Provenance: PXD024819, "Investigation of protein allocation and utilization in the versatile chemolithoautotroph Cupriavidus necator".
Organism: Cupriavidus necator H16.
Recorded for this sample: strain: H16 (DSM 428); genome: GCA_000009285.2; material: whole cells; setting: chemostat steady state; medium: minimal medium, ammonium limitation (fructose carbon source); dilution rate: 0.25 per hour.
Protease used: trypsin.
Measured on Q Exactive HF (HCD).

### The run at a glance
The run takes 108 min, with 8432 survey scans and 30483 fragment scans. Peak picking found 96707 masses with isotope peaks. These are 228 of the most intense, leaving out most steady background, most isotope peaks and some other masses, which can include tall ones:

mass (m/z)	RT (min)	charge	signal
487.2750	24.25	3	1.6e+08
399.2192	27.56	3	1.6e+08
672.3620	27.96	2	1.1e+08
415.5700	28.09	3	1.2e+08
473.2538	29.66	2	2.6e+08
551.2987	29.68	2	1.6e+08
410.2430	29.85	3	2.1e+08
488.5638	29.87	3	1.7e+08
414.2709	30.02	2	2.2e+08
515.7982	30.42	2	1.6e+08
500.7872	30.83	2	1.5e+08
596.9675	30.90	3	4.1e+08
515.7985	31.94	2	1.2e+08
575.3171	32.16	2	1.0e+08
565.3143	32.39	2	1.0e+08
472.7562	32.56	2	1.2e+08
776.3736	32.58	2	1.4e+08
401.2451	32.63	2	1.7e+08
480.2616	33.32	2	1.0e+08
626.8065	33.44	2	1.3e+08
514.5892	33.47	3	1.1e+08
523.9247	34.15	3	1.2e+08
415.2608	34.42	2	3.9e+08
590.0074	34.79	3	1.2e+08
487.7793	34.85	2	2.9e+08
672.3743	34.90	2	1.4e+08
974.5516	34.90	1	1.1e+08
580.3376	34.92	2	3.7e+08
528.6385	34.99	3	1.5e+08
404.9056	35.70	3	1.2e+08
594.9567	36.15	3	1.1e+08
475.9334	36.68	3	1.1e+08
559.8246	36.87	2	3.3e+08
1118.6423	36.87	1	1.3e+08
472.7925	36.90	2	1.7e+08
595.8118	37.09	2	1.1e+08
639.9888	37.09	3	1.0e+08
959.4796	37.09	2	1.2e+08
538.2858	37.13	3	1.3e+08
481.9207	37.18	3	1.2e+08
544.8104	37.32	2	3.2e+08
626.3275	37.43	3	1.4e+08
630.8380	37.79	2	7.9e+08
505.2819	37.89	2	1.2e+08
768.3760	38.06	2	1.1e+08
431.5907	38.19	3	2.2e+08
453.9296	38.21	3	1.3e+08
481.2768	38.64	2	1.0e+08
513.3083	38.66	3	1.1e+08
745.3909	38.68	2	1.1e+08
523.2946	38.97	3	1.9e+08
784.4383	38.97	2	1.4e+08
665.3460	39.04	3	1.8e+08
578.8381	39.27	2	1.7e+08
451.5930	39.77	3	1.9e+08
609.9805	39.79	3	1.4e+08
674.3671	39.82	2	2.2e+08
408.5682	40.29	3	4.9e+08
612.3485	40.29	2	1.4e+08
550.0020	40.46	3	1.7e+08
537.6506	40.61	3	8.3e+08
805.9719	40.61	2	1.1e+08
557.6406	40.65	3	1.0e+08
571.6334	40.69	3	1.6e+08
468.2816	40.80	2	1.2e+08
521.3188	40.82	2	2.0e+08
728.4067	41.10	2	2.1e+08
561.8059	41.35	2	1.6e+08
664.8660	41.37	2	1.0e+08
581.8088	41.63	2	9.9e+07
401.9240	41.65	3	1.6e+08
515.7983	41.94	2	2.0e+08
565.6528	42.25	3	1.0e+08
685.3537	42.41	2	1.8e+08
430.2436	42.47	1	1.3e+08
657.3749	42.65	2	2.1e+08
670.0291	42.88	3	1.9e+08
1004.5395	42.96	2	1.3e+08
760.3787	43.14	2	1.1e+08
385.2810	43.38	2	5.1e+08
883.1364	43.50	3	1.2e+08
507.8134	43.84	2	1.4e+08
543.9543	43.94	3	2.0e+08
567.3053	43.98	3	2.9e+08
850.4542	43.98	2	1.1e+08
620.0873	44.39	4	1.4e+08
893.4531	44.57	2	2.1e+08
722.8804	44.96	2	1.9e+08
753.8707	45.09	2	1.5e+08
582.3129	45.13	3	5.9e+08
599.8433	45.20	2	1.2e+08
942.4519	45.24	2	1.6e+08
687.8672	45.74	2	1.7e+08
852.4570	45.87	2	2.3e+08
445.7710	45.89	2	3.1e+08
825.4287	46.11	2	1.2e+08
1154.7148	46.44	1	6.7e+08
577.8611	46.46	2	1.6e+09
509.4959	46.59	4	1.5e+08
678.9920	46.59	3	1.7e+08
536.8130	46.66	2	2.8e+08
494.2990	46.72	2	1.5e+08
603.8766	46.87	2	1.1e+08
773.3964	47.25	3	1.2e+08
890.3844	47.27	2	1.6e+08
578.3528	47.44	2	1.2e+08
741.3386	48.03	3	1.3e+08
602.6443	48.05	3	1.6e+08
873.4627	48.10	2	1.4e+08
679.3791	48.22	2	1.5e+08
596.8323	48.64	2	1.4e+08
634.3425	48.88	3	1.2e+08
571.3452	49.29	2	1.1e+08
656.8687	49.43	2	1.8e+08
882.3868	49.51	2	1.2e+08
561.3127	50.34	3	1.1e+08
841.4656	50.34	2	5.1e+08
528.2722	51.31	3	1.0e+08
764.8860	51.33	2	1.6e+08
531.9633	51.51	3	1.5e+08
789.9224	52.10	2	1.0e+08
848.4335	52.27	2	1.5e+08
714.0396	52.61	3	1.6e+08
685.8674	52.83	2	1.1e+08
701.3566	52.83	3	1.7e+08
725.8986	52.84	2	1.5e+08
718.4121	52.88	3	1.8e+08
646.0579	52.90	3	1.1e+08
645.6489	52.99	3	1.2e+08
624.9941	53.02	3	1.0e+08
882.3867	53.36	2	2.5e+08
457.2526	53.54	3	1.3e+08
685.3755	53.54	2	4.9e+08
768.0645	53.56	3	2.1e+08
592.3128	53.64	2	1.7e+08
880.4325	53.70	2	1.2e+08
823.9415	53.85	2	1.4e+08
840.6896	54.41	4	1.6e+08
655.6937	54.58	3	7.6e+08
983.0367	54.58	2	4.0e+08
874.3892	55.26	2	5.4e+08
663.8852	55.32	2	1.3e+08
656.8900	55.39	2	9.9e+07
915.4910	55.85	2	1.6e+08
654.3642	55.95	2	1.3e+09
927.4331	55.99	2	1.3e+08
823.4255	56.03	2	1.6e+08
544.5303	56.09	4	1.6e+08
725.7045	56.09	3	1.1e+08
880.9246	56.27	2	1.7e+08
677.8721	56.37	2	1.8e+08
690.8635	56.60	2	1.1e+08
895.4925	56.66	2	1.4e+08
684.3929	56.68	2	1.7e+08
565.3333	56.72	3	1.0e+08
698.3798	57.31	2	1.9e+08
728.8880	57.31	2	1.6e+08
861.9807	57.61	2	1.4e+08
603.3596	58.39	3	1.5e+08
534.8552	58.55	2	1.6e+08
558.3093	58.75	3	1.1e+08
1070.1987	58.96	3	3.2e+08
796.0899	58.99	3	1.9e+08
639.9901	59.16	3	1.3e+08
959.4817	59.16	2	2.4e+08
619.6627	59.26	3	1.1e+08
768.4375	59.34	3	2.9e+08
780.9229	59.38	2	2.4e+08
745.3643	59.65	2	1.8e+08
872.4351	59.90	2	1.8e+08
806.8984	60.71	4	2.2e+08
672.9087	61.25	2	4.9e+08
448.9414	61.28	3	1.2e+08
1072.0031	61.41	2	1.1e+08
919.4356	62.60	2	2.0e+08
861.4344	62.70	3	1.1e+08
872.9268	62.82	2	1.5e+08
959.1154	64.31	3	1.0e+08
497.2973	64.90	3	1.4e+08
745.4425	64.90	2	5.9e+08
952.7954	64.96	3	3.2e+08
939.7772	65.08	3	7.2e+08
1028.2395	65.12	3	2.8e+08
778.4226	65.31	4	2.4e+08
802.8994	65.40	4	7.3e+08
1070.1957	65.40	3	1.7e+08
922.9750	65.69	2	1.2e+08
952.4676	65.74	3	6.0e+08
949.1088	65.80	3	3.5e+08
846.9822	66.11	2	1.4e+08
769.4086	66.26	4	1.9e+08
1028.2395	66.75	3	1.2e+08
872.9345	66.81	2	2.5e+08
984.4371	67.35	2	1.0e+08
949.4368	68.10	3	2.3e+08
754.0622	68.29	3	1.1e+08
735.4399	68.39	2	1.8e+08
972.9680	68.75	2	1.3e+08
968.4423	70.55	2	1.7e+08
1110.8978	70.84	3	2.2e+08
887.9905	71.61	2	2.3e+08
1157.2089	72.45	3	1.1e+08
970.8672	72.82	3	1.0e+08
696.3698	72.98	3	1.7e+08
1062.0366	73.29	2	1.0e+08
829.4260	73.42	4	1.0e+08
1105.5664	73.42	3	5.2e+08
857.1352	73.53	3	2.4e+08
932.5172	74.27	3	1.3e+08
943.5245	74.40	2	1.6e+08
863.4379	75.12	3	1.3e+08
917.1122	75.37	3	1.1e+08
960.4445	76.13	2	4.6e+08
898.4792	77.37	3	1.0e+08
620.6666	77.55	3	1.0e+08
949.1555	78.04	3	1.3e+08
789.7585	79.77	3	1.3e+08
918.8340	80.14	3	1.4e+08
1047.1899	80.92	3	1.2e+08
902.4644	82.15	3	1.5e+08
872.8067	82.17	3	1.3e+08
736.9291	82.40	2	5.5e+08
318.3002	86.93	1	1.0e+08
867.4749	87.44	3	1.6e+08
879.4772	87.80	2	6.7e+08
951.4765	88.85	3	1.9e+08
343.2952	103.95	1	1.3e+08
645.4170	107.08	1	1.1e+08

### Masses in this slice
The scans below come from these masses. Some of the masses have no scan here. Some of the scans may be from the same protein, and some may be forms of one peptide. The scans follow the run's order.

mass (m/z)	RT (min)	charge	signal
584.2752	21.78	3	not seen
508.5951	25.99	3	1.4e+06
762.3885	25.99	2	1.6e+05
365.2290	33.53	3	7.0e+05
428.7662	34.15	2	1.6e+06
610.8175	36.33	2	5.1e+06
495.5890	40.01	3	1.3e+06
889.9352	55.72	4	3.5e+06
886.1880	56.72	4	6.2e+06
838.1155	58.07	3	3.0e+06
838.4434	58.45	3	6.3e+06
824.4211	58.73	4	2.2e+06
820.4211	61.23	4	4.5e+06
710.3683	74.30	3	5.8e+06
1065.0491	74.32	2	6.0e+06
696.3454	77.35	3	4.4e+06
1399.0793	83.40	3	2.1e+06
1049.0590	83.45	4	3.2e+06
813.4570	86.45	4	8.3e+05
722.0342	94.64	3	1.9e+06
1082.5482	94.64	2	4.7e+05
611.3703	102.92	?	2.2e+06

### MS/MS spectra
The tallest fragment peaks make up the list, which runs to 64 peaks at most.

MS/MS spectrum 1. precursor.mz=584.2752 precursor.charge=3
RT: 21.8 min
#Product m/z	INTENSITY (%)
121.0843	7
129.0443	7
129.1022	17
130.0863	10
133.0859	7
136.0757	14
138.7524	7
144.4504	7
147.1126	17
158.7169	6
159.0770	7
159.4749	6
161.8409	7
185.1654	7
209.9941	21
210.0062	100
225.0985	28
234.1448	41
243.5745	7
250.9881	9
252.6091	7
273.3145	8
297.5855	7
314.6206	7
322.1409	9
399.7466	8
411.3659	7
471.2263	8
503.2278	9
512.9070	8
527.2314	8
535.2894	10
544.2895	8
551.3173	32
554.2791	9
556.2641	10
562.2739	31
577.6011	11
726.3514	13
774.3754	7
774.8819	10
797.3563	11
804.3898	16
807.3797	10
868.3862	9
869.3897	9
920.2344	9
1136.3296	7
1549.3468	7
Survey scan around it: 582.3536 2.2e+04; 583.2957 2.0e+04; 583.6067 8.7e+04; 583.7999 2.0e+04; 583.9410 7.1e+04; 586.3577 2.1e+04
Proposed peptide: HSAYIATHADM(+15.99)PGFSK picked at isotope +2
How sure: very likely
Source protein: Exopolyphosphatase (ppx, Q0K8Z6)
Fragment annotation: 234.1448 = y2, 562.2739 = parent-CH4SO(3+), 225.0985 = b2, 129.1022 = y1-H2O, 147.1126 = y1, 804.3898 = y8-CH4SO, 136.0757 = immonium Y, 726.3514 = b7-H2O, 577.6011 = parent-H2O(3+), 797.3563 = y7, 535.2894 = y5, 130.0863 = y1-NH3, 869.3897 = y8 M+1, 322.1409 = int(SAY), 868.3862 = y8, 554.2791 = b5-H2O, 503.2278 = y9(2+), 471.2263 = y9-CH4SO(2+)

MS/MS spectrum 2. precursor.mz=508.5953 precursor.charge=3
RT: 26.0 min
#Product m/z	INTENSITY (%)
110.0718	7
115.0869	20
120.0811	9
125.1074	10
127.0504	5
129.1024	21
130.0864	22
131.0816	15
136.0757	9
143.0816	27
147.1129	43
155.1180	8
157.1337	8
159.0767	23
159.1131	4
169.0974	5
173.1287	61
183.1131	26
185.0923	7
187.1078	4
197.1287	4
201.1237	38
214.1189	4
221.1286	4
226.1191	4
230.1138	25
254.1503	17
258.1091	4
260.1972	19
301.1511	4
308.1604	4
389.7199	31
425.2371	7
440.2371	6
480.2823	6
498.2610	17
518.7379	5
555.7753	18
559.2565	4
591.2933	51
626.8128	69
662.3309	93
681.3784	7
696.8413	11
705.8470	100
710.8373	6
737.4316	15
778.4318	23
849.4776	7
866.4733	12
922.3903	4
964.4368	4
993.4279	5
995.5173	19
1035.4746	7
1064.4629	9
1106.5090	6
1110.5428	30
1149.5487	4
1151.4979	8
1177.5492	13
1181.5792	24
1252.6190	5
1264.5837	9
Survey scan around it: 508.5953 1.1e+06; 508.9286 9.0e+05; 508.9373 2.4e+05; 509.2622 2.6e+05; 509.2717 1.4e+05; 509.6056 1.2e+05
Proposed peptide: LSAAADEETRGYLK
How sure: near certain
Source protein: Methyl-accepting chemotaxis protein (pilJ, Q0KDN4)
Fragment annotation: 705.8470 = y13(2+), 662.3309 = y12(2+), 626.8128 = y11(2+), 173.1287 = a2, 591.2933 = y10(2+), 147.1129 = y1, 201.1237 = b2, 1110.5428 = y9, 143.0816 = int(AA), 183.1131 = b2-H2O, 230.1138 = int(SAA), 1181.5792 = y10, 159.0767 = int(SA), 130.0864 = y1-NH3, 129.1024 = y1-H2O, 115.0869 = int(AA-CO), 260.1972 = y2, 995.5173 = y8, 555.7753 = y9(2+), 498.2610 = y8(2+), 254.1503 = b3-H2O, 131.0816 = int(SA-CO), 737.4316 = y6, 866.4733 = y7, 696.8413 = y13-H2O(2+), 1264.5837 = b12, 136.0757 = immonium Y, 480.2823 = y4, 1252.6190 = y11, 214.1189 = int(AAA), 258.1091 = int(AAD), 301.1511 = int(SAAA)

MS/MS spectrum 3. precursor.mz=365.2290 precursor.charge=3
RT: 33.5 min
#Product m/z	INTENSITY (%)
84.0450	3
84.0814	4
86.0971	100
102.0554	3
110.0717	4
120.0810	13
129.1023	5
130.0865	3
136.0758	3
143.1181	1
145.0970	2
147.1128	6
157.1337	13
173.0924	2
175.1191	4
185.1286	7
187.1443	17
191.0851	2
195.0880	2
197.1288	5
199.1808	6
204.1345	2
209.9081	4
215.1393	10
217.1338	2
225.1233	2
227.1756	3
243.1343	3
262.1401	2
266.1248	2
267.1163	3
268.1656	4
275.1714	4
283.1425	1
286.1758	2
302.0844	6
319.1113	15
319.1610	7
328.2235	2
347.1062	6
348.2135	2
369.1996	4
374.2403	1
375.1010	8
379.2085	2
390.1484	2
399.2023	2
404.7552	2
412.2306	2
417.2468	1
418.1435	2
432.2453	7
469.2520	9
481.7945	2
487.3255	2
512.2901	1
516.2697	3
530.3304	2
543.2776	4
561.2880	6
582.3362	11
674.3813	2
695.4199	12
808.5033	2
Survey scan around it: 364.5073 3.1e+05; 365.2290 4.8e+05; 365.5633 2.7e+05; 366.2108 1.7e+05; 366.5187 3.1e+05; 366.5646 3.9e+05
Proposed peptide: LATLLLGHAGK
How sure: near certain
Source protein: Exopolyphosphatase (ppx, Q0K8Z6)
Fragment annotation: 86.0971 = immonium L/I, 187.1443 = int(TL-CO), 157.1337 = a2, 695.4199 = y7, 582.3362 = y6, 215.1393 = int(TL), 469.2520 = y5, 185.1286 = b2, 147.1128 = y1, 199.1808 = int(LL-CO), 129.1023 = y1-H2O, 197.1288 = int(TL-H2O), 110.0717 = immonium H, 268.1656 = b3-H2O, 84.0814 = immonium K-NH3, 275.1714 = y3, 227.1756 = int(LL), 130.0865 = y1-NH3, 412.2306 = y4, 348.2135 = y7(2+), 173.0924 = int(AT), 808.5033 = y8, 481.7945 = y10-H2O(2+), 266.1248 = int(GHA), 195.0880 = int(GH), 286.1758 = b3, 328.2235 = int(TLL), 145.0970 = int(AT-CO), 404.7552 = y8(2+), 204.1345 = y2, 379.2085 = int(LGHA)

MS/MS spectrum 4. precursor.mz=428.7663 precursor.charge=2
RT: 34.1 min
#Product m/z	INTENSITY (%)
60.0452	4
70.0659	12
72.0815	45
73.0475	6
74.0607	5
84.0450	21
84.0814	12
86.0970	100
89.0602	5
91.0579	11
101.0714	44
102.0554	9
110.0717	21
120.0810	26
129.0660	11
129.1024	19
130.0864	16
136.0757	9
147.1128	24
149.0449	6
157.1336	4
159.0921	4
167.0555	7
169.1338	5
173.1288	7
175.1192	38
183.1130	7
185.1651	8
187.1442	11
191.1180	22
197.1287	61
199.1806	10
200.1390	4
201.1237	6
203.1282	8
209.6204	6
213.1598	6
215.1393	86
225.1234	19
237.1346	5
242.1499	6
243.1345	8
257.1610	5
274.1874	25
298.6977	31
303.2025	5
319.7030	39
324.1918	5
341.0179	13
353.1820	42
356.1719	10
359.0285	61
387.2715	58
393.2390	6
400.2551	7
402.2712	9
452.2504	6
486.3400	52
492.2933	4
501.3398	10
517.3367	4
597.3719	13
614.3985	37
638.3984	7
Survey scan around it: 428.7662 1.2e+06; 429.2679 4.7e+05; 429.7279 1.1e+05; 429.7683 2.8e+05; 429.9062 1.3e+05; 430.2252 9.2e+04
Proposed peptide: EIQVLVR
How sure: near certain
Source protein: Exopolyphosphatase (ppx, Q0K8Z6)
Fragment annotation: 86.0970 = immonium L/I, 215.1393 = a2, 387.2715 = y3, 486.3400 = y4, 72.0815 = immonium V, 101.0714 = immonium Q, 353.1820 = b3-H2O, 175.1192 = y1, 614.3985 = y5, 274.1874 = y2, 84.0450 = immonium E-H2O, 225.1234 = b2-H2O, 597.3719 = y5-NH3, 102.0554 = a1, 185.1651 = int(VL-CO), 243.1345 = b2, 242.1499 = int(IQ), 213.1598 = int(VL), 452.2504 = b4-H2O, 257.1610 = y2-NH3

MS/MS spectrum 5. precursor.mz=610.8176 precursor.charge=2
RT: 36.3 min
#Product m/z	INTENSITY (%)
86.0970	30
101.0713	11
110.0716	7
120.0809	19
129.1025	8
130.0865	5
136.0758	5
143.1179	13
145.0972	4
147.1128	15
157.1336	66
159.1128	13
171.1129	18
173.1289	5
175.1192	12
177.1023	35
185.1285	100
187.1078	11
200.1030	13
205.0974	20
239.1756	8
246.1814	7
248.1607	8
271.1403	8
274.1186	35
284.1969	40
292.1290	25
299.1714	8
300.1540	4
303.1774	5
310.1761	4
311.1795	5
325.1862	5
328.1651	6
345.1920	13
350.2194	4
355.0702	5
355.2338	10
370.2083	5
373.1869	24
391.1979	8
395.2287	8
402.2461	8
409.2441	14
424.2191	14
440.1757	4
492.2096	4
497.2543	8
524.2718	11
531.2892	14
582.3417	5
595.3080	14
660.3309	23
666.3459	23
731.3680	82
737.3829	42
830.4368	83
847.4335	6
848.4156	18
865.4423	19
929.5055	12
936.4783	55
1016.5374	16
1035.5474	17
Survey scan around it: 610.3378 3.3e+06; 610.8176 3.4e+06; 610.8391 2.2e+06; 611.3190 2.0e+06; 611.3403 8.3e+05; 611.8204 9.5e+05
Proposed peptide: GFSVVAEEVQR
How sure: near certain
Source protein: Methyl-accepting chemotaxis protein (pilJ, Q0KDN4)
Fragment annotation: 830.4368 = y7, 731.3680 = y6, 177.1023 = a2, 274.1186 = b3-H2O, 292.1290 = b3, 373.1869 = b4-H2O, 660.3309 = y5, 205.0974 = b2, 120.0809 = immonium F, 1016.5374 = y9, 531.2892 = y4, 175.1192 = y1, 929.5055 = y8, 101.0713 = immonium Q, 391.1979 = b4, 402.2461 = y3, 303.1774 = y2, 300.1540 = int(VAE)
Another precursor seems to contribute: ALVAQAAADYVK, 2+, precursor 610.34. Ions: 147.1128 = y1, 185.1285 = b2, 246.1814 = y2, 284.1969 = b3, 355.2338 = b4, 409.2441 = y3, 524.2718 = y4, 595.3080 = y5, 666.3459 = y6, 737.3829 = y7, 865.4423 = y8, 936.4783 = y9, 1035.5474 = y10

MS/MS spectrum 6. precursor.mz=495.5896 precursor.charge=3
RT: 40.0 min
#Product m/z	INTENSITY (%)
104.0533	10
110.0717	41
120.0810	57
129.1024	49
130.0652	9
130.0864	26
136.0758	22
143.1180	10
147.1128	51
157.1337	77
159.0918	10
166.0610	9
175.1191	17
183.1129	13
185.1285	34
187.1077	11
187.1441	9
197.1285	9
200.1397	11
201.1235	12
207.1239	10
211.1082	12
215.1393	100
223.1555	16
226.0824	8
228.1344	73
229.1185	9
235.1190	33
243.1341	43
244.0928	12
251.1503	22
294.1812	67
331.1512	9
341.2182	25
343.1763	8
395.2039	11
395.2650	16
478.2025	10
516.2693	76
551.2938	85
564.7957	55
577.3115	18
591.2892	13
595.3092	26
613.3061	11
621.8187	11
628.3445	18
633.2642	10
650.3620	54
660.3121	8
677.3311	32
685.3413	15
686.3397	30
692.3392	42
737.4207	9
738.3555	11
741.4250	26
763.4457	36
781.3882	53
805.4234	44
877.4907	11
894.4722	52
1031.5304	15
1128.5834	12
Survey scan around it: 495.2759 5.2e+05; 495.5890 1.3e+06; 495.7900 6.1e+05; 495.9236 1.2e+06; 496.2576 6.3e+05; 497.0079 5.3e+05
Proposed peptide: LENPHLWTAEFK
How sure: near certain
Source protein: Ribonucleoside-diphosphate reductase subunit beta (nrdB, Q0K6R2)
Fragment annotation: 215.1393 = a2, 516.2693 = y8(2+), 294.1812 = y2, 120.0810 = immonium F, 564.7957 = y9(2+), 781.3882 = y6, 894.4722 = y7, 147.1128 = y1, 129.1024 = y1-H2O, 243.1341 = b2, 110.0717 = immonium H, 235.1190 = int(PH), 677.3311 = y11-H2O(2+), 686.3397 = y11(2+), 595.3092 = y5, 130.0864 = y1-NH3, 251.1503 = int(HL), 223.1555 = int(HL-CO), 1031.5304 = y8, 591.2892 = b5, 1128.5834 = y9, 244.0928 = int(EN), 613.3061 = y10-NH3(2+), 621.8187 = y10(2+), 478.2025 = int(ENPH), 159.0918 = immonium W, 207.1239 = int(PH-CO), 226.0824 = int(EN-H2O)
Another precursor seems to contribute: LNLVGVGYR, 2+, precursor 495.79. Ions: 175.1191 = y1, 228.1344 = b2, 341.2182 = b3, 395.2039 = y3, 551.2938 = y5, 650.3620 = y6, 763.4457 = y7, 877.4907 = y8

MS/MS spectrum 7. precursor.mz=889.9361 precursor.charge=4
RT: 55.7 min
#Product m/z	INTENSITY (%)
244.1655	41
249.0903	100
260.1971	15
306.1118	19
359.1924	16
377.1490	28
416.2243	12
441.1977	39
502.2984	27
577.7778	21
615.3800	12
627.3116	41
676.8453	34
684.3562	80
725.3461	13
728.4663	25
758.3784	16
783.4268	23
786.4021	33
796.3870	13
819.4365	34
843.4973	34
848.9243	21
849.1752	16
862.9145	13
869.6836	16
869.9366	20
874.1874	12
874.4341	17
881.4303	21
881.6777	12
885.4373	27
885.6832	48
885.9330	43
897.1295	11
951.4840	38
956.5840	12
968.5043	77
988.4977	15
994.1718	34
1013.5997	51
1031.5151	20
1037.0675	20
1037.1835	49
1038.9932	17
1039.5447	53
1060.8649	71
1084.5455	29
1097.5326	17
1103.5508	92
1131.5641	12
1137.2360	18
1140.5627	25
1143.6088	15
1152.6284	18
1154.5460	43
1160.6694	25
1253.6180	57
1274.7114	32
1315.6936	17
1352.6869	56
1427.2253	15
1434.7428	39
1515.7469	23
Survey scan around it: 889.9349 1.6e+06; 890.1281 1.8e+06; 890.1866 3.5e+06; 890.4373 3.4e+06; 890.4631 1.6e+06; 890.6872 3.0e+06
Proposed peptide: M(+15.99)TGAAEQYQYILRDESLHC(+57.02)NFGIDLINQIK
How sure: near certain
Source protein: Ribonucleoside-diphosphate reductase subunit beta (nrdB, Q0K6R2)
Fragment annotation: 249.0903 = b2, 1103.5508 = y28(3+), 1060.8649 = y26(3+), 1013.5997 = y9, 1037.1835 = y25(3+), 885.6832 = parent-NH3(4+), 885.9330 = parent-NH3(4+) M+1, 1434.7428 = y12, 951.4840 = y23(3+), 994.1718 = y24(3+), 843.4973 = y7, 786.4021 = y13(2+), 1274.7114 = y11, 1084.5455 = y27(3+), 377.1490 = b4, 502.2984 = y4, 885.4373 = parent-H2O(4+), 728.4663 = y6, 1160.6694 = y10, 306.1118 = b3, 1137.2360 = y29(3+), 260.1971 = y2, 615.3800 = y5, 956.5840 = y8, 897.1295 = y22(3+)

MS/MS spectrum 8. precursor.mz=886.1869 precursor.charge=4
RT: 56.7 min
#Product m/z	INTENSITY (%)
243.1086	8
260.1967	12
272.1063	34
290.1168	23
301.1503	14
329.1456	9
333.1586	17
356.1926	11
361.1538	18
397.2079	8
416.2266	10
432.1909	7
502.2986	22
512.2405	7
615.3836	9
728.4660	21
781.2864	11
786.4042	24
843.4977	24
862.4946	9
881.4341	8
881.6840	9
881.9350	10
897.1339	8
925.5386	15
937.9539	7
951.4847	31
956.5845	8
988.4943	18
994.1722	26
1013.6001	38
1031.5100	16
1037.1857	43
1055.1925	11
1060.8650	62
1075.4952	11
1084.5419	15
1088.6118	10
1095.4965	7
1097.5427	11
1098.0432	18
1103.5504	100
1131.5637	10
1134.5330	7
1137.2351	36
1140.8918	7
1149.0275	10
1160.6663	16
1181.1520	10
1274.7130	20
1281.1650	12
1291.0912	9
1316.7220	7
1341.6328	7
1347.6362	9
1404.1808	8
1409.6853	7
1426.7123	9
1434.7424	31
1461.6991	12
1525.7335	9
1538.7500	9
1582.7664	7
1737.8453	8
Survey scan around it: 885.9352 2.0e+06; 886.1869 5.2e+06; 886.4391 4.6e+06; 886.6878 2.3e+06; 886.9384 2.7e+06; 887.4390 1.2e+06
Proposed peptide: MTGAAEQYQYILRDESLHC(+57.02)NFGIDLINQIK picked at isotope +1
How sure: near certain
Source protein: Ribonucleoside-diphosphate reductase subunit beta (nrdB, Q0K6R2)
Fragment annotation: 1103.5504 = y28(3+), 1060.8650 = y26(3+), 1037.1857 = y25(3+), 1013.6001 = y9, 1137.2351 = y29(3+), 272.1063 = b3-H2O, 951.4847 = y23(3+), 1434.7424 = y12, 994.1722 = y24(3+), 786.4042 = y13(2+), 843.4977 = y7, 290.1168 = b3, 502.2986 = y4, 728.4660 = y6, 1274.7130 = y11, 361.1538 = b4, 333.1586 = a4, 1160.6663 = y10, 1084.5419 = y27(3+), 301.1503 = int(TGAA), 1281.1650 = y21(2+), 260.1967 = y2, 356.1926 = int(INQ), 881.9350 = parent-NH3(4+) M+1, 615.3836 = y5, 329.1456 = int(AEQ), 881.6840 = parent-NH3(4+), 1426.7123 = y23(2+), 243.1086 = int(NQ), 897.1339 = y22(3+), 881.4341 = parent-H2O(4+), 956.5845 = y8, 432.1909 = b5

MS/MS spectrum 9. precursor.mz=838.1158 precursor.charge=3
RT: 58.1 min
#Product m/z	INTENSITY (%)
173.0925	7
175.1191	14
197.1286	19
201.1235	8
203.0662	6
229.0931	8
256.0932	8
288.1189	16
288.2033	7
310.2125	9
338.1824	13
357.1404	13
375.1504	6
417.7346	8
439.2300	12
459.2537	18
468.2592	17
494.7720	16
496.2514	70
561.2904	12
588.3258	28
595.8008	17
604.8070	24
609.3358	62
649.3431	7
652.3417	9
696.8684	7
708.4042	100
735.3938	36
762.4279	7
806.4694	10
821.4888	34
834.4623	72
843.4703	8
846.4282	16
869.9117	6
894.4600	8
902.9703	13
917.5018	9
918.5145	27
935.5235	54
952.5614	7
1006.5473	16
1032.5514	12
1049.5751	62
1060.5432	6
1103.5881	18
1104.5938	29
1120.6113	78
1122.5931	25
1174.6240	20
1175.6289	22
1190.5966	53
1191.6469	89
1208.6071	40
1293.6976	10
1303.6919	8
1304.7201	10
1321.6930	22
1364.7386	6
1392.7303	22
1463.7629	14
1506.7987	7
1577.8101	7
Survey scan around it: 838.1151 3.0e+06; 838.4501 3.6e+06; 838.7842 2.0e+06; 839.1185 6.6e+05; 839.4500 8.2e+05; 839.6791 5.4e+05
Proposed peptide: RNLGFFVTADSLAANNIVLGTYR
How sure: near certain
Source protein: Ribonucleoside-diphosphate reductase subunit beta (nrdB, Q0K6R2)
Fragment annotation: 708.4042 = y6, 1191.6469 = y11, 1120.6113 = y10, 834.4623 = b7, 496.2514 = y4, 1049.5751 = y9, 609.3358 = y5, 1190.5966 = b11-H2O, 1208.6071 = b11, 735.3938 = b6, 821.4888 = y7, 588.3258 = b5, 604.8070 = b11(2+), 1321.6930 = b12, 1175.6289 = y11-NH3 M+1, 1392.7303 = b13, 1174.6240 = y11-NH3, 1103.5881 = y10-NH3, 459.2537 = b8-H2O(2+), 595.8008 = b11-H2O(2+), 468.2592 = b8(2+), 1006.5473 = b9, 288.1189 = int(TAD), 494.7720 = b9-H2O(2+), 846.4282 = b16(2+), 175.1191 = y1, 1463.7629 = b14, 902.9703 = b17(2+), 338.1824 = y2, 439.2300 = y3, 1032.5514 = y9-NH3, 561.2904 = b10(2+), 806.4694 = a7, 1293.6976 = a12, 917.5018 = b8-H2O, 652.3417 = b12-H2O(2+), 201.1235 = int(VT), 894.4600 = b17-NH3(2+), 229.0931 = int(NN), 417.7346 = b7(2+), 1506.7987 = y14, 696.8684 = b13(2+), 1577.8101 = b15, 173.0925 = int(TA), 203.0662 = int(DS), 375.1504 = int(TADS), 1364.7386 = a13

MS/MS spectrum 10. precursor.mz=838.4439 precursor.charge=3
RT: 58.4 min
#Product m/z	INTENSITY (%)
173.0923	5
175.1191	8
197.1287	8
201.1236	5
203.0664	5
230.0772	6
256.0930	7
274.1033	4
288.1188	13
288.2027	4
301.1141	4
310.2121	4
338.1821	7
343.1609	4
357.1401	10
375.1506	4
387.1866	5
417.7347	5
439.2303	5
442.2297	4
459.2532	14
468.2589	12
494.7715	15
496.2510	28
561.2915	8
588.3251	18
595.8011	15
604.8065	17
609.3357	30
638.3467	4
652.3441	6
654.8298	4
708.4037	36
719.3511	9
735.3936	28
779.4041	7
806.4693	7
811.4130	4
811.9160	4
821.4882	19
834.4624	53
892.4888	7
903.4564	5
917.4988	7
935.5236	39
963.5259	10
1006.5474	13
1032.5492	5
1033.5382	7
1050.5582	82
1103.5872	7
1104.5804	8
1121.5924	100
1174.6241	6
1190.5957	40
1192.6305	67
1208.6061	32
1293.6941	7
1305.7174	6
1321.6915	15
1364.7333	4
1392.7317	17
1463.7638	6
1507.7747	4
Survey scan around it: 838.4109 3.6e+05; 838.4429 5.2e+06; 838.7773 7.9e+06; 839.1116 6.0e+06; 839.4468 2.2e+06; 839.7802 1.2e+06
Against scan 9, this peptide measures about 0.98 Da heavier. Shared peaks include that scan's b14, y1, y2, y3, y4, y5, y6 and y7. Moved by the same mass, divided by the ion's charge: that scan's b17(2+) to 903.4564, y9 to 1050.5582, y11 to 1192.6305, y14 to 1507.7747.
Proposed peptide: RNLGFFVTADSLAAN(+0.98)NIVLGTYR
How sure: likely
Other possibilities: RNLGFFVTADSLAANN(+0.98)IVLGTYR (long shot)
The site of the modification is ambiguous.
Source protein: Ribonucleoside-diphosphate reductase subunit beta (nrdB, Q0K6R2)
Fragment annotation for the first candidate: 1050.5582 = y9, 1192.6305 = y11, 834.4624 = b7, 1190.5957 = b11-H2O, 708.4037 = y6, 1208.6061 = b11, 609.3357 = y5, 496.2510 = y4, 735.3936 = b6, 821.4882 = y7, 588.3251 = b5, 604.8065 = b11(2+), 1392.7317 = b13, 494.7715 = b9-H2O(2+), 1321.6915 = b12, 595.8011 = b11-H2O(2+), 459.2532 = b8-H2O(2+), 1006.5474 = b9, 288.1188 = int(TAD), 468.2589 = b8(2+), 175.1191 = y1, 561.2915 = b10(2+), 1103.5872 = y10-H2O, 338.1821 = y2, 806.4693 = a7, 1293.6941 = a12, 917.4988 = b8-H2O, 256.0930 = int(ADS-H2O), 1033.5382 = y9-NH3, 1174.6241 = y11-H2O, 1305.7174 = y12, 1463.7638 = b14, 230.0772 = int(N(+0.98)N), 652.3441 = b12-H2O(2+), 439.2303 = y3, 203.0664 = int(DS), 173.0923 = int(TA), 387.1866 = int(VTAD), 1032.5492 = y9-H2O, 201.1236 = int(VT), 903.4564 = b17(2+), 417.7347 = b7(2+), 301.1141 = int(AN(+0.98)N), 274.1033 = int(ADS), 1507.7747 = y14, 343.1609 = int(N(+0.98)NI), 1364.7333 = a13, 375.1506 = int(TADS), 442.2297 = int(N(+0.98)NIV)

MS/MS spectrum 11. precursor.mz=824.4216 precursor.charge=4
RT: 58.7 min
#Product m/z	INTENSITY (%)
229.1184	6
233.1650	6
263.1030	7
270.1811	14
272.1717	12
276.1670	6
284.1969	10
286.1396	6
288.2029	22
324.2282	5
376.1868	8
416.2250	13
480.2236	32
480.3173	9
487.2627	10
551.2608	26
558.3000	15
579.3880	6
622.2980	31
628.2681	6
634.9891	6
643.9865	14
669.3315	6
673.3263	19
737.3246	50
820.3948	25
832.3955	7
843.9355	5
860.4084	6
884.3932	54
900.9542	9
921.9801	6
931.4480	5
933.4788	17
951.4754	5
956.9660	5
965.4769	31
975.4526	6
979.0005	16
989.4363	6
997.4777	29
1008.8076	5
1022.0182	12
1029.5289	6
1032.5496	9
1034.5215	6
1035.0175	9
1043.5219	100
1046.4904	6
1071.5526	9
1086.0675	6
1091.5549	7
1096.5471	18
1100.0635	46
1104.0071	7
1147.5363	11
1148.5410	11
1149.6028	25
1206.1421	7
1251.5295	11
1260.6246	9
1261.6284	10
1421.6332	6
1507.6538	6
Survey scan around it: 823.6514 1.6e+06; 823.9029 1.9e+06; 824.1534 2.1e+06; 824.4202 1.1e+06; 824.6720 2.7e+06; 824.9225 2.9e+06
Proposed peptide: GVPLLVGNIGHHTFGLDDNEIVLFDAAGM(+15.99)TR
How sure: very likely
Source protein: Coenzyme A biosynthesis bifunctional protein CoaBC (dfp, Q0K798)
Fragment annotation: 1043.5219 = b20(2+), 884.3932 = y8, 737.3246 = y7, 1100.0635 = b21(2+), 480.2236 = y4, 622.2980 = y6, 997.4777 = y9, 551.2608 = y5, 820.3948 = y8-CH4SO, 1149.6028 = b22(2+), 673.3263 = y7-CH4SO, 1096.5471 = y10, 933.4788 = y9-CH4SO, 979.0005 = b19(2+), 558.3000 = y6-CH4SO, 270.1811 = int(LVG), 416.2250 = y4-CH4SO, 487.2627 = y5-CH4SO, 480.3173 = b5, 1032.5496 = y10-CH4SO, 1035.0175 = b20-NH3(2+), 376.1868 = int(LFD), 263.1030 = int(FD), 1206.1421 = b23(2+), 1091.5549 = b21-NH3(2+), 286.1396 = int(GLD), 276.1670 = y2, 1034.5215 = b20-H2O(2+), 921.9801 = b18(2+), 229.1184 = int(LD), 579.3880 = b6, 324.2282 = int(PLL)

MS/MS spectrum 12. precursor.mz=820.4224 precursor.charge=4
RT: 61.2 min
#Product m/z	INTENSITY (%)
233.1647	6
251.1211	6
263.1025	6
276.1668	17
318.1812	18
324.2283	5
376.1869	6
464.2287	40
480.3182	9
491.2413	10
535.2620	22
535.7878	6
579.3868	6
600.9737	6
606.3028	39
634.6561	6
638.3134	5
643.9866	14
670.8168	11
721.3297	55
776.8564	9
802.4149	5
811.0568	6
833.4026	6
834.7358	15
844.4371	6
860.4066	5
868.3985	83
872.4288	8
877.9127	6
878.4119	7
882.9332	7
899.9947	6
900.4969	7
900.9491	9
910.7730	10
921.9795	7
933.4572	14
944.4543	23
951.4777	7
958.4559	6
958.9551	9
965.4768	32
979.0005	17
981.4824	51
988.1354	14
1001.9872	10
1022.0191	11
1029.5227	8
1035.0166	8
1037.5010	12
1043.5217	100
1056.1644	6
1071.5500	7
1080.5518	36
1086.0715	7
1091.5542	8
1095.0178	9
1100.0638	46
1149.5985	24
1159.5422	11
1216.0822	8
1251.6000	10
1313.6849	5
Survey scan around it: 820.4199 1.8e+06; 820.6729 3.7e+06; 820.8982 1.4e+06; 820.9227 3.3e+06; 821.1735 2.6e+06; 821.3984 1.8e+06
Compared with scan 11, the neutral mass is about 16.00 Da lighter. Shared peaks include that scan's b5, b6, b18(2+), b19(2+), b20(2+), b21(2+), b22(2+) and y2. Shifted by that mass: scan 11's y4 to 464.2287, y5 to 535.2620, y6 to 606.3028, y7 to 721.3297, y8 to 868.3985.
Proposed peptide: GVPLLVGNIGHHTFGLDDNEIVLFDAAGMTR
How sure: very likely
Source protein: Coenzyme A biosynthesis bifunctional protein CoaBC (dfp, Q0K798)
Fragment annotation: 1043.5217 = b20(2+), 868.3985 = y8, 721.3297 = y7, 981.4824 = y9, 1100.0638 = b21(2+), 464.2287 = y4, 606.3028 = y6, 1080.5518 = y10, 1149.5985 = b22(2+), 535.2620 = y5, 318.1812 = int(FGL), 979.0005 = b19(2+), 276.1668 = y2, 491.2413 = y9(2+), 480.3182 = b5, 1091.5542 = b21-NH3(2+), 1035.0166 = b20-NH3(2+), 921.9795 = b18(2+), 579.3868 = b6, 263.1025 = int(FD), 376.1869 = int(LFD), 324.2283 = int(PLL)

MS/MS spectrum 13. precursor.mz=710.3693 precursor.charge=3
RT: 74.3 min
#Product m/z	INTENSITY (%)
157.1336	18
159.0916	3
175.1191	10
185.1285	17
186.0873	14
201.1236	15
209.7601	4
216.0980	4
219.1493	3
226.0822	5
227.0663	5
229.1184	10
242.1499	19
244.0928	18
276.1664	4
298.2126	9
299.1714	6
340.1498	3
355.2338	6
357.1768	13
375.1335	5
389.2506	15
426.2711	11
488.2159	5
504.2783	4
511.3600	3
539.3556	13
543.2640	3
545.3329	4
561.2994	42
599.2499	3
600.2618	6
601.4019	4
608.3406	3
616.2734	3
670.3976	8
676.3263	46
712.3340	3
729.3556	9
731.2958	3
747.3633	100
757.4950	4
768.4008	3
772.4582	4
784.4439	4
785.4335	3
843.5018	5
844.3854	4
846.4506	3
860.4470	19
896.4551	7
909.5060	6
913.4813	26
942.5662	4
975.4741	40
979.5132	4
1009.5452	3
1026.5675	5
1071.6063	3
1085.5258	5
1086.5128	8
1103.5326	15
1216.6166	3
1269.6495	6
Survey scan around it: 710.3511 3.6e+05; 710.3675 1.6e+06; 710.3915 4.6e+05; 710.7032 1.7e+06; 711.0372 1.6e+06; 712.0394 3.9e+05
Proposed peptide: AILQLMNELQDIADGDLTR
How sure: near certain
Source protein: Methyl-accepting chemotaxis protein (pilJ, Q0KDN4)
Fragment annotation: 747.3633 = y7, 676.3263 = y6, 561.2994 = y5, 975.4741 = y9, 913.4813 = b8, 242.1499 = int(LQ), 860.4470 = y8, 157.1336 = a2, 244.0928 = int(NE), 185.1285 = b2, 1103.5326 = y10, 201.1236 = int(DI-CO), 389.2506 = y3, 539.3556 = b5, 357.1768 = int(NEL), 426.2711 = b4, 175.1191 = y1, 229.1184 = int(DI), 298.2126 = b3, 729.3556 = y7-H2O, 1086.5128 = y10-NH3, 670.3976 = b6, 896.4551 = b8-NH3, 355.2338 = int(ILQ), 1269.6495 = b11, 226.0822 = int(NE-H2O), 1026.5675 = b9, 375.1335 = int(MNE), 1085.5258 = y10-H2O, 488.2159 = int(LMNE), 276.1664 = y2, 784.4439 = b7, 216.0980 = int(NE-CO), 504.2783 = y4, 543.2640 = y10-H2O(2+), 1216.6166 = y11, 1009.5452 = b9-NH3, 511.3600 = a5
Another precursor seems to contribute: VFNTALVEALEVANLVEVAK, 3+, precursor 710.40. Ions: 545.3329 = y5, 772.4582 = y7, 942.5662 = y9, 1071.6063 = y10

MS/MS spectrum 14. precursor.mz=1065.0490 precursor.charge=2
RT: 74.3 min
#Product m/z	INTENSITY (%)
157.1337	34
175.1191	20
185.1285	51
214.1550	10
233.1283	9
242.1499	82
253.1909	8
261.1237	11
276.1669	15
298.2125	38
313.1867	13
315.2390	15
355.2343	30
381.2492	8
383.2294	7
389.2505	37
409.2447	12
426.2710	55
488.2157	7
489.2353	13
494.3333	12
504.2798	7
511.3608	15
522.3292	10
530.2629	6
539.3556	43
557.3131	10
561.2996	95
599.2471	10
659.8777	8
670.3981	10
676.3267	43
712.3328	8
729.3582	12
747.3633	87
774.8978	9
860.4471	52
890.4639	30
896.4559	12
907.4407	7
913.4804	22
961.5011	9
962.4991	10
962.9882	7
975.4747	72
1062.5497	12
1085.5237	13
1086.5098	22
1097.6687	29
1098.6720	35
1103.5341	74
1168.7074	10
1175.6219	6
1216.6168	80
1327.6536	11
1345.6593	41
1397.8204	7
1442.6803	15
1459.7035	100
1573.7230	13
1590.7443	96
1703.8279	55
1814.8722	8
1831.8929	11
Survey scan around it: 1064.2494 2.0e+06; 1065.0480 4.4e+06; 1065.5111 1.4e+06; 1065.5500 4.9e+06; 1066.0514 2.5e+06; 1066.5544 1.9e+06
The same neutral mass as scan 13, at another charge and at about the same time. Recurring here: that scan's y4, y5, y6, y7, y8, y9, y10 and y11.
Proposed peptide: AILQLMNELQDIADGDLTR
How sure: near certain
Source protein: Methyl-accepting chemotaxis protein (pilJ, Q0KDN4)
Fragment annotation: 1459.7035 = y13, 1590.7443 = y14, 561.2996 = y5, 747.3633 = y7, 242.1499 = int(LQ), 1216.6168 = y11, 1103.5341 = y10, 975.4747 = y9, 1703.8279 = y15, 426.2710 = b4, 860.4471 = y8, 185.1285 = b2, 539.3556 = b5, 676.3267 = y6, 1345.6593 = y12, 298.2125 = b3, 389.2505 = y3, 157.1337 = a2, 355.2343 = int(ILQ), 913.4804 = b8, 1086.5098 = y10-NH3, 175.1191 = y1, 276.1669 = y2, 1442.6803 = y13-NH3, 511.3608 = a5, 1573.7230 = y14-NH3, 1085.5237 = y10-H2O, 896.4559 = b8-NH3, 729.3582 = y7-H2O, 409.2447 = b4-NH3, 1327.6536 = y12-H2O, 1831.8929 = y16, 670.3981 = b6, 522.3292 = b5-NH3, 214.1550 = int(LQ-CO), 1814.8722 = y16-NH3, 488.2157 = int(LMNE), 504.2798 = y4, 907.4407 = y16-H2O(2+)

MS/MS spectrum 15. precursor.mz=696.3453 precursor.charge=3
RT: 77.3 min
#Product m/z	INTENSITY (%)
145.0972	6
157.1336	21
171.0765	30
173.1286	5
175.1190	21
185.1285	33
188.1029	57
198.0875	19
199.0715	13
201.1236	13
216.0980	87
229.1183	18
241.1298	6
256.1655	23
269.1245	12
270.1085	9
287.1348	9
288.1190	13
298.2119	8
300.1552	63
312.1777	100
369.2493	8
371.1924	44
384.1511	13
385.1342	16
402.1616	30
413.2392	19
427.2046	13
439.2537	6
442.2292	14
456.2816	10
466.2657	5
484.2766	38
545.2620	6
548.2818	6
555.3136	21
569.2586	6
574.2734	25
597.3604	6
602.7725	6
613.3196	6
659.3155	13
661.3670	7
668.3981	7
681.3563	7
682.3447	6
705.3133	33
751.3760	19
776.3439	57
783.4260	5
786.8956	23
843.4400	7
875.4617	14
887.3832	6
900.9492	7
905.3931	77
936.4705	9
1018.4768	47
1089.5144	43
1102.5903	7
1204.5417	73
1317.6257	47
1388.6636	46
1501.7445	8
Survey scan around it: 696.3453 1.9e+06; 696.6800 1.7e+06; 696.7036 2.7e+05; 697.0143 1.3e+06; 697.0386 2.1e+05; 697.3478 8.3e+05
Proposed peptide: NTADIALALDALEAMFDHR
How sure: near certain
Source protein: NYN domain-containing protein (H16_A3229, Q0K6R7)
Fragment annotation: 312.1777 = y2, 216.0980 = b2, 905.3931 = y7, 1204.5417 = y10, 300.1552 = int(ADI), 188.1029 = a2, 776.3439 = y6, 1317.6257 = y11, 1018.4768 = y8, 1388.6636 = y12, 371.1924 = int(ADIA), 1089.5144 = y9, 185.1285 = int(IA), 705.3133 = y5, 402.1616 = b4, 574.2734 = y4, 786.8956 = y14(2+), 256.1655 = int(ALA), 175.1190 = y1, 157.1336 = int(IA-CO), 751.3760 = y13(2+), 198.0875 = b2-H2O, 413.2392 = int(DIAL), 229.1183 = int(DI), 385.1342 = b4-NH3, 384.1511 = b4-H2O, 288.1190 = int(TAD), 199.0715 = b2-NH3, 201.1236 = int(DI-CO), 427.2046 = y3, 659.3155 = y11(2+), 269.1245 = b3-H2O, 270.1085 = b3-NH3, 287.1348 = b3, 936.4705 = y17(2+), 1501.7445 = y13, 369.2493 = int(IALA), 298.2119 = int(IAL), 681.3563 = b7-H2O, 900.9492 = y16(2+), 843.4400 = y15(2+), 545.2620 = y9(2+), 602.7725 = y10(2+), 887.3832 = y7-H2O, 569.2586 = b6-NH3, 682.3447 = b7-NH3

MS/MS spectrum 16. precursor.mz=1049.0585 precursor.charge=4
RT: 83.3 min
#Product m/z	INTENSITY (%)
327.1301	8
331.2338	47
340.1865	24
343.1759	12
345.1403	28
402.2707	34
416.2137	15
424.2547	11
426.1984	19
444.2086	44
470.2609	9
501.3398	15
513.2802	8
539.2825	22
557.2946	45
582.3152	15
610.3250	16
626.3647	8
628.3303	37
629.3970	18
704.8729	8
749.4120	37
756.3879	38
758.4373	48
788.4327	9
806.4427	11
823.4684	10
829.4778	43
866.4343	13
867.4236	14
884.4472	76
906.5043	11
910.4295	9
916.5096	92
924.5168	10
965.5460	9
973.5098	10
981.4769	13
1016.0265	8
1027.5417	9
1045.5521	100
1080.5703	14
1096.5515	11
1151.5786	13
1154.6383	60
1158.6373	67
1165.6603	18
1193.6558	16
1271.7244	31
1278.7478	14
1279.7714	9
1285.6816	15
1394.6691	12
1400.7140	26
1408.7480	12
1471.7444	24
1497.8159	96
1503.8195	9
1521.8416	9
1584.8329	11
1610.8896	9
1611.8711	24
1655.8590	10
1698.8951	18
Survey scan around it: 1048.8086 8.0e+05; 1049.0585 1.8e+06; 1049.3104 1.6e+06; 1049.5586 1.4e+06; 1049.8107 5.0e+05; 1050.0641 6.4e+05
Proposed peptide: SAADVLAQQPVLNTIGQTLQIFNASNPELLESAEQVAAIK picked at isotope +1
How sure: very likely
Source protein: Methyl-accepting chemotaxis protein (pilJ, Q0KDN4)
Fragment annotation: 1045.5521 = y10, 1497.8159 = y14, 916.5096 = y9, 884.4472 = b9, 1158.6373 = y11, 758.4373 = y7, 331.2338 = y3, 557.2946 = b6, 444.2086 = b5, 829.4778 = y8, 756.3879 = b8, 628.3303 = b7, 749.4120 = y14(2+), 402.2707 = y4, 1271.7244 = y12, 345.1403 = b4, 1611.8711 = y15, 340.1865 = int(PEL), 539.2825 = b6-H2O, 426.1984 = b5-H2O, 1698.8951 = y16, 629.3970 = y6, 1165.6603 = a12, 1193.6558 = b12, 610.3250 = b7-H2O, 501.3398 = y5, 582.3152 = int(PELLE), 416.2137 = a5, 1080.5703 = b11, 867.4236 = b9-NH3, 866.4343 = b9-H2O, 1408.7480 = b14, 424.2547 = int(PVLN), 1503.8195 = b15-H2O, 1027.5417 = y10-H2O, 1521.8416 = b15, 327.1301 = b4-H2O, 1016.0265 = y19(2+)

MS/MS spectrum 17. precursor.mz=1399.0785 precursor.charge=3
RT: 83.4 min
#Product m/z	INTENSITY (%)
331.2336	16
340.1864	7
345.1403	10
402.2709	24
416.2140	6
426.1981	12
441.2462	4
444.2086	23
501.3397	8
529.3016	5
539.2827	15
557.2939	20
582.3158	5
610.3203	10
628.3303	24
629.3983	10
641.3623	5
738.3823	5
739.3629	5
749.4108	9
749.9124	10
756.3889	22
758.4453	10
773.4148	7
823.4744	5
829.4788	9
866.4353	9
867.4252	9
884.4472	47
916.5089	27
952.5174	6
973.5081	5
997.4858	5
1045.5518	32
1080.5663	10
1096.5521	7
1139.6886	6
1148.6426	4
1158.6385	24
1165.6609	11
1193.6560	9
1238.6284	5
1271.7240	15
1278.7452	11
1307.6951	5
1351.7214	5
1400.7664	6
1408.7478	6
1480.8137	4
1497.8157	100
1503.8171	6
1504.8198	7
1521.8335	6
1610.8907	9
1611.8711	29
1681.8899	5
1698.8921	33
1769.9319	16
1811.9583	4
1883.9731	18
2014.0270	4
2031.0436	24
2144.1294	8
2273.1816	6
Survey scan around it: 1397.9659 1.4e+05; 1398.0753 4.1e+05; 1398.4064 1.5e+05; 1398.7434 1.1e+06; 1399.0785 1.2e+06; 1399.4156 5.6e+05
Proposed peptide: SAADVLAQQPVLNTIGQTLQIFNASNPELLESAEQVAAIK picked at isotope +3
How sure: near certain
Source protein: Methyl-accepting chemotaxis protein (pilJ, Q0KDN4)
Fragment annotation: 1497.8157 = y14, 884.4472 = b9, 1698.8921 = y16, 1045.5518 = y10, 1611.8711 = y15, 916.5089 = y9, 628.3303 = b7, 2031.0436 = y19, 402.2709 = y4, 1158.6385 = y11, 444.2086 = b5, 756.3889 = b8, 557.2939 = b6, 1883.9731 = y18, 331.2336 = y3, 1769.9319 = y17, 1271.7240 = y12, 539.2827 = b6-H2O, 426.1981 = b5-H2O, 1165.6609 = a12, 610.3203 = b7-H2O, 345.1403 = b4, 758.4453 = y7, 1080.5663 = b11, 749.9124 = y14(2+) M+1, 629.3983 = y6, 867.4252 = b9-NH3, 866.4353 = b9-H2O, 749.4108 = y14(2+), 829.4788 = y8, 1193.6560 = b12, 2144.1294 = y20, 501.3397 = y5, 1504.8198 = b15-H2O M+1, 340.1864 = int(PEL), 1503.8171 = b15-H2O, 416.2140 = a5, 1521.8335 = b15, 1408.7478 = b14, 1400.7664 = y13, 738.3823 = b8-H2O, 1307.6951 = b13, 739.3629 = b8-NH3, 582.3158 = int(PELLE), 529.3016 = a6, 2014.0270 = y19-NH3, 441.2462 = int(LAQQ)

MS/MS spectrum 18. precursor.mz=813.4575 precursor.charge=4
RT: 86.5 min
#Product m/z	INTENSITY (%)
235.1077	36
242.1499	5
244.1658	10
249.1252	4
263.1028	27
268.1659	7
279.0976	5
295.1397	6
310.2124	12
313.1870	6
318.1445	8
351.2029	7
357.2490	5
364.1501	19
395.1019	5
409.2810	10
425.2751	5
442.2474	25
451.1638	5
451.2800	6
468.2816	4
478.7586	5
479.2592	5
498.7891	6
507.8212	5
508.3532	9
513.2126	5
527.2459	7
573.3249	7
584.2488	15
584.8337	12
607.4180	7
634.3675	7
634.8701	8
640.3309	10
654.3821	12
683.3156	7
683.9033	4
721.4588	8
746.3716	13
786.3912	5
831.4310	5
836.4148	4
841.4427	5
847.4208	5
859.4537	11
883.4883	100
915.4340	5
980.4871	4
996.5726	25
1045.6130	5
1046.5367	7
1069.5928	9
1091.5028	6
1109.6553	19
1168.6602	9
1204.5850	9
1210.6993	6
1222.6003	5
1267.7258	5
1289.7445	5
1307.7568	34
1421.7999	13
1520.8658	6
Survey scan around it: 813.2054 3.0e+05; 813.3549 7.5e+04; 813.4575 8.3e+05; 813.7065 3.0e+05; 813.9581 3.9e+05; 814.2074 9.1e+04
Proposed peptide: no confident match

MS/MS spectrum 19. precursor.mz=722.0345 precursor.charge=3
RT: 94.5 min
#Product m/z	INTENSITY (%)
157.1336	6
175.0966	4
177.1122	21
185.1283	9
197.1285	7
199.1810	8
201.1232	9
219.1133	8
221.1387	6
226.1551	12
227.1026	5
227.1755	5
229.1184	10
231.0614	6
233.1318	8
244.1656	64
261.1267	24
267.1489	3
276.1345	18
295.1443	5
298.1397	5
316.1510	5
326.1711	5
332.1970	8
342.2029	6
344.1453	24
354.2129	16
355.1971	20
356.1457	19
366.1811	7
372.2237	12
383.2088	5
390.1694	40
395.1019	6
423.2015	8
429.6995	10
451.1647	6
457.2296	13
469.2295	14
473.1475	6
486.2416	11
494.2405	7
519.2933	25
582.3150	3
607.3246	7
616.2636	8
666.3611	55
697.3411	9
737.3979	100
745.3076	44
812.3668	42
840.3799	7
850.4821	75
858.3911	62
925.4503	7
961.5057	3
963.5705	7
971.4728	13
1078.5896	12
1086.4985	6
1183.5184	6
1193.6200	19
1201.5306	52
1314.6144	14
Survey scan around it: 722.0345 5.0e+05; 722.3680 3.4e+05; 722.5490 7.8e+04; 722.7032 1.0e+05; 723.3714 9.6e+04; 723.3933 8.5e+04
Proposed peptide: M(+15.99)LEPEELLDDIIAFFQPK
How sure: near certain
Source protein: Coenzyme A biosynthesis bifunctional protein CoaBC (dfp, Q0K798)
Fragment annotation: 737.3979 = y6, 850.4821 = y7, 244.1656 = y2, 858.3911 = b7, 666.3611 = y5, 1201.5306 = b10, 745.3076 = b6, 390.1694 = b3, 519.2933 = y4, 261.1267 = b2, 344.1453 = int(LDD), 355.1971 = y3-NH3, 356.1457 = int(EPE), 1193.6200 = y10, 276.1345 = int(FQ), 354.2129 = y3-H2O, 469.2295 = int(LEPE), 1314.6144 = b11, 971.4728 = b8, 457.2296 = int(LLDD), 226.1551 = y2-H2O, 1078.5896 = y9, 372.2237 = y3, 229.1184 = int(LD), 697.3411 = int(PEELLD), 201.1232 = int(LD-CO), 185.1283 = int(IA), 219.1133 = int(AF), 423.2015 = int(FFQ), 199.1810 = int(LL-CO), 616.2636 = b5, 332.1970 = int(IAF), 233.1318 = a2, 366.1811 = int(AFF), 840.3799 = b7-H2O, 197.1285 = b2-CH4SO, 494.2405 = int(AFFQ), 963.5705 = y8, 157.1336 = int(IA-CO), 231.0614 = int(DD), 1086.4985 = b9, 1183.5184 = b10-H2O, 342.2029 = int(LLD), 326.1711 = b3-CH4SO, 227.1026 = int(EP), 295.1443 = int(FF), 227.1755 = int(LL), 267.1489 = int(FF-CO), 582.3150 = int(PEELL)

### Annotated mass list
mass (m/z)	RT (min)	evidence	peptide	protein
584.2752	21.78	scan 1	HSAYIATHADM(+15.99)PGFSK picked at isotope +2	ppx
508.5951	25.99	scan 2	LSAAADEETRGYLK	pilJ
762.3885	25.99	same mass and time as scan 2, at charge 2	LSAAADEETRGYLK	pilJ
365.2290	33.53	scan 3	LATLLLGHAGK	ppx
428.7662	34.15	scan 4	EIQVLVR	ppx
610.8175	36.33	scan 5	GFSVVAEEVQR	pilJ
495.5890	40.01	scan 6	LENPHLWTAEFK	nrdB
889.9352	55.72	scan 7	M(+15.99)TGAAEQYQYILRDESLHC(+57.02)NFGIDLINQIK	nrdB
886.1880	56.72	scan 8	MTGAAEQYQYILRDESLHC(+57.02)NFGIDLINQIK picked at isotope +1	nrdB
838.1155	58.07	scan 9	RNLGFFVTADSLAANNIVLGTYR	nrdB
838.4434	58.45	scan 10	RNLGFFVTADSLAAN(+0.98)NIVLGTYR (site uncertain)	nrdB
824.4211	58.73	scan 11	GVPLLVGNIGHHTFGLDDNEIVLFDAAGM(+15.99)TR	dfp
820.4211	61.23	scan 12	GVPLLVGNIGHHTFGLDDNEIVLFDAAGMTR	dfp
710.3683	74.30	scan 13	AILQLMNELQDIADGDLTR	pilJ
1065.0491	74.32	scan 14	AILQLMNELQDIADGDLTR	pilJ
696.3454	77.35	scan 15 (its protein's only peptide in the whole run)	NTADIALALDALEAMFDHR	NYN domain-containing protein (Q0K6R7) (rests on one peptide)
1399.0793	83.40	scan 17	SAADVLAQQPVLNTIGQTLQIFNASNPELLESAEQVAAIK picked at isotope +3	pilJ
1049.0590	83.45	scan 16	SAADVLAQQPVLNTIGQTLQIFNASNPELLESAEQVAAIK picked at isotope +1	pilJ
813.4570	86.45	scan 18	unknown	-
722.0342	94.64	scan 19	M(+15.99)LEPEELLDDIIAFFQPK	dfp
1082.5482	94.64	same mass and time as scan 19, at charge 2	M(+15.99)LEPEELLDDIIAFFQPK	dfp
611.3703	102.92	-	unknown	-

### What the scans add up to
- Scans 1, 3 and 4: 3 peptides of Exopolyphosphatase (ppx, Q0K8Z6). These scans cover residues 201-207, 391-406 and 412-422 of its 510 residues.
- Scans 2, 5, 13, 14, 16 and 17: 4 peptides of Methyl-accepting chemotaxis protein (pilJ, Q0KDN4). These scans cover residues 176-215, 282-295, 413-431 and 600-610 of its 737 residues.
- Scans 6, 7, 8, 9 and 10: 3 peptides of Ribonucleoside-diphosphate reductase subunit beta (nrdB, Q0K6R2). These scans cover residues 127-149 and 260-301 of its 395 residues.
- Scans 11, 12 and 19: 2 peptides of Coenzyme A biosynthesis bifunctional protein CoaBC (dfp, Q0K798). These scans cover residues 166-183 and 343-373 of its 416 residues.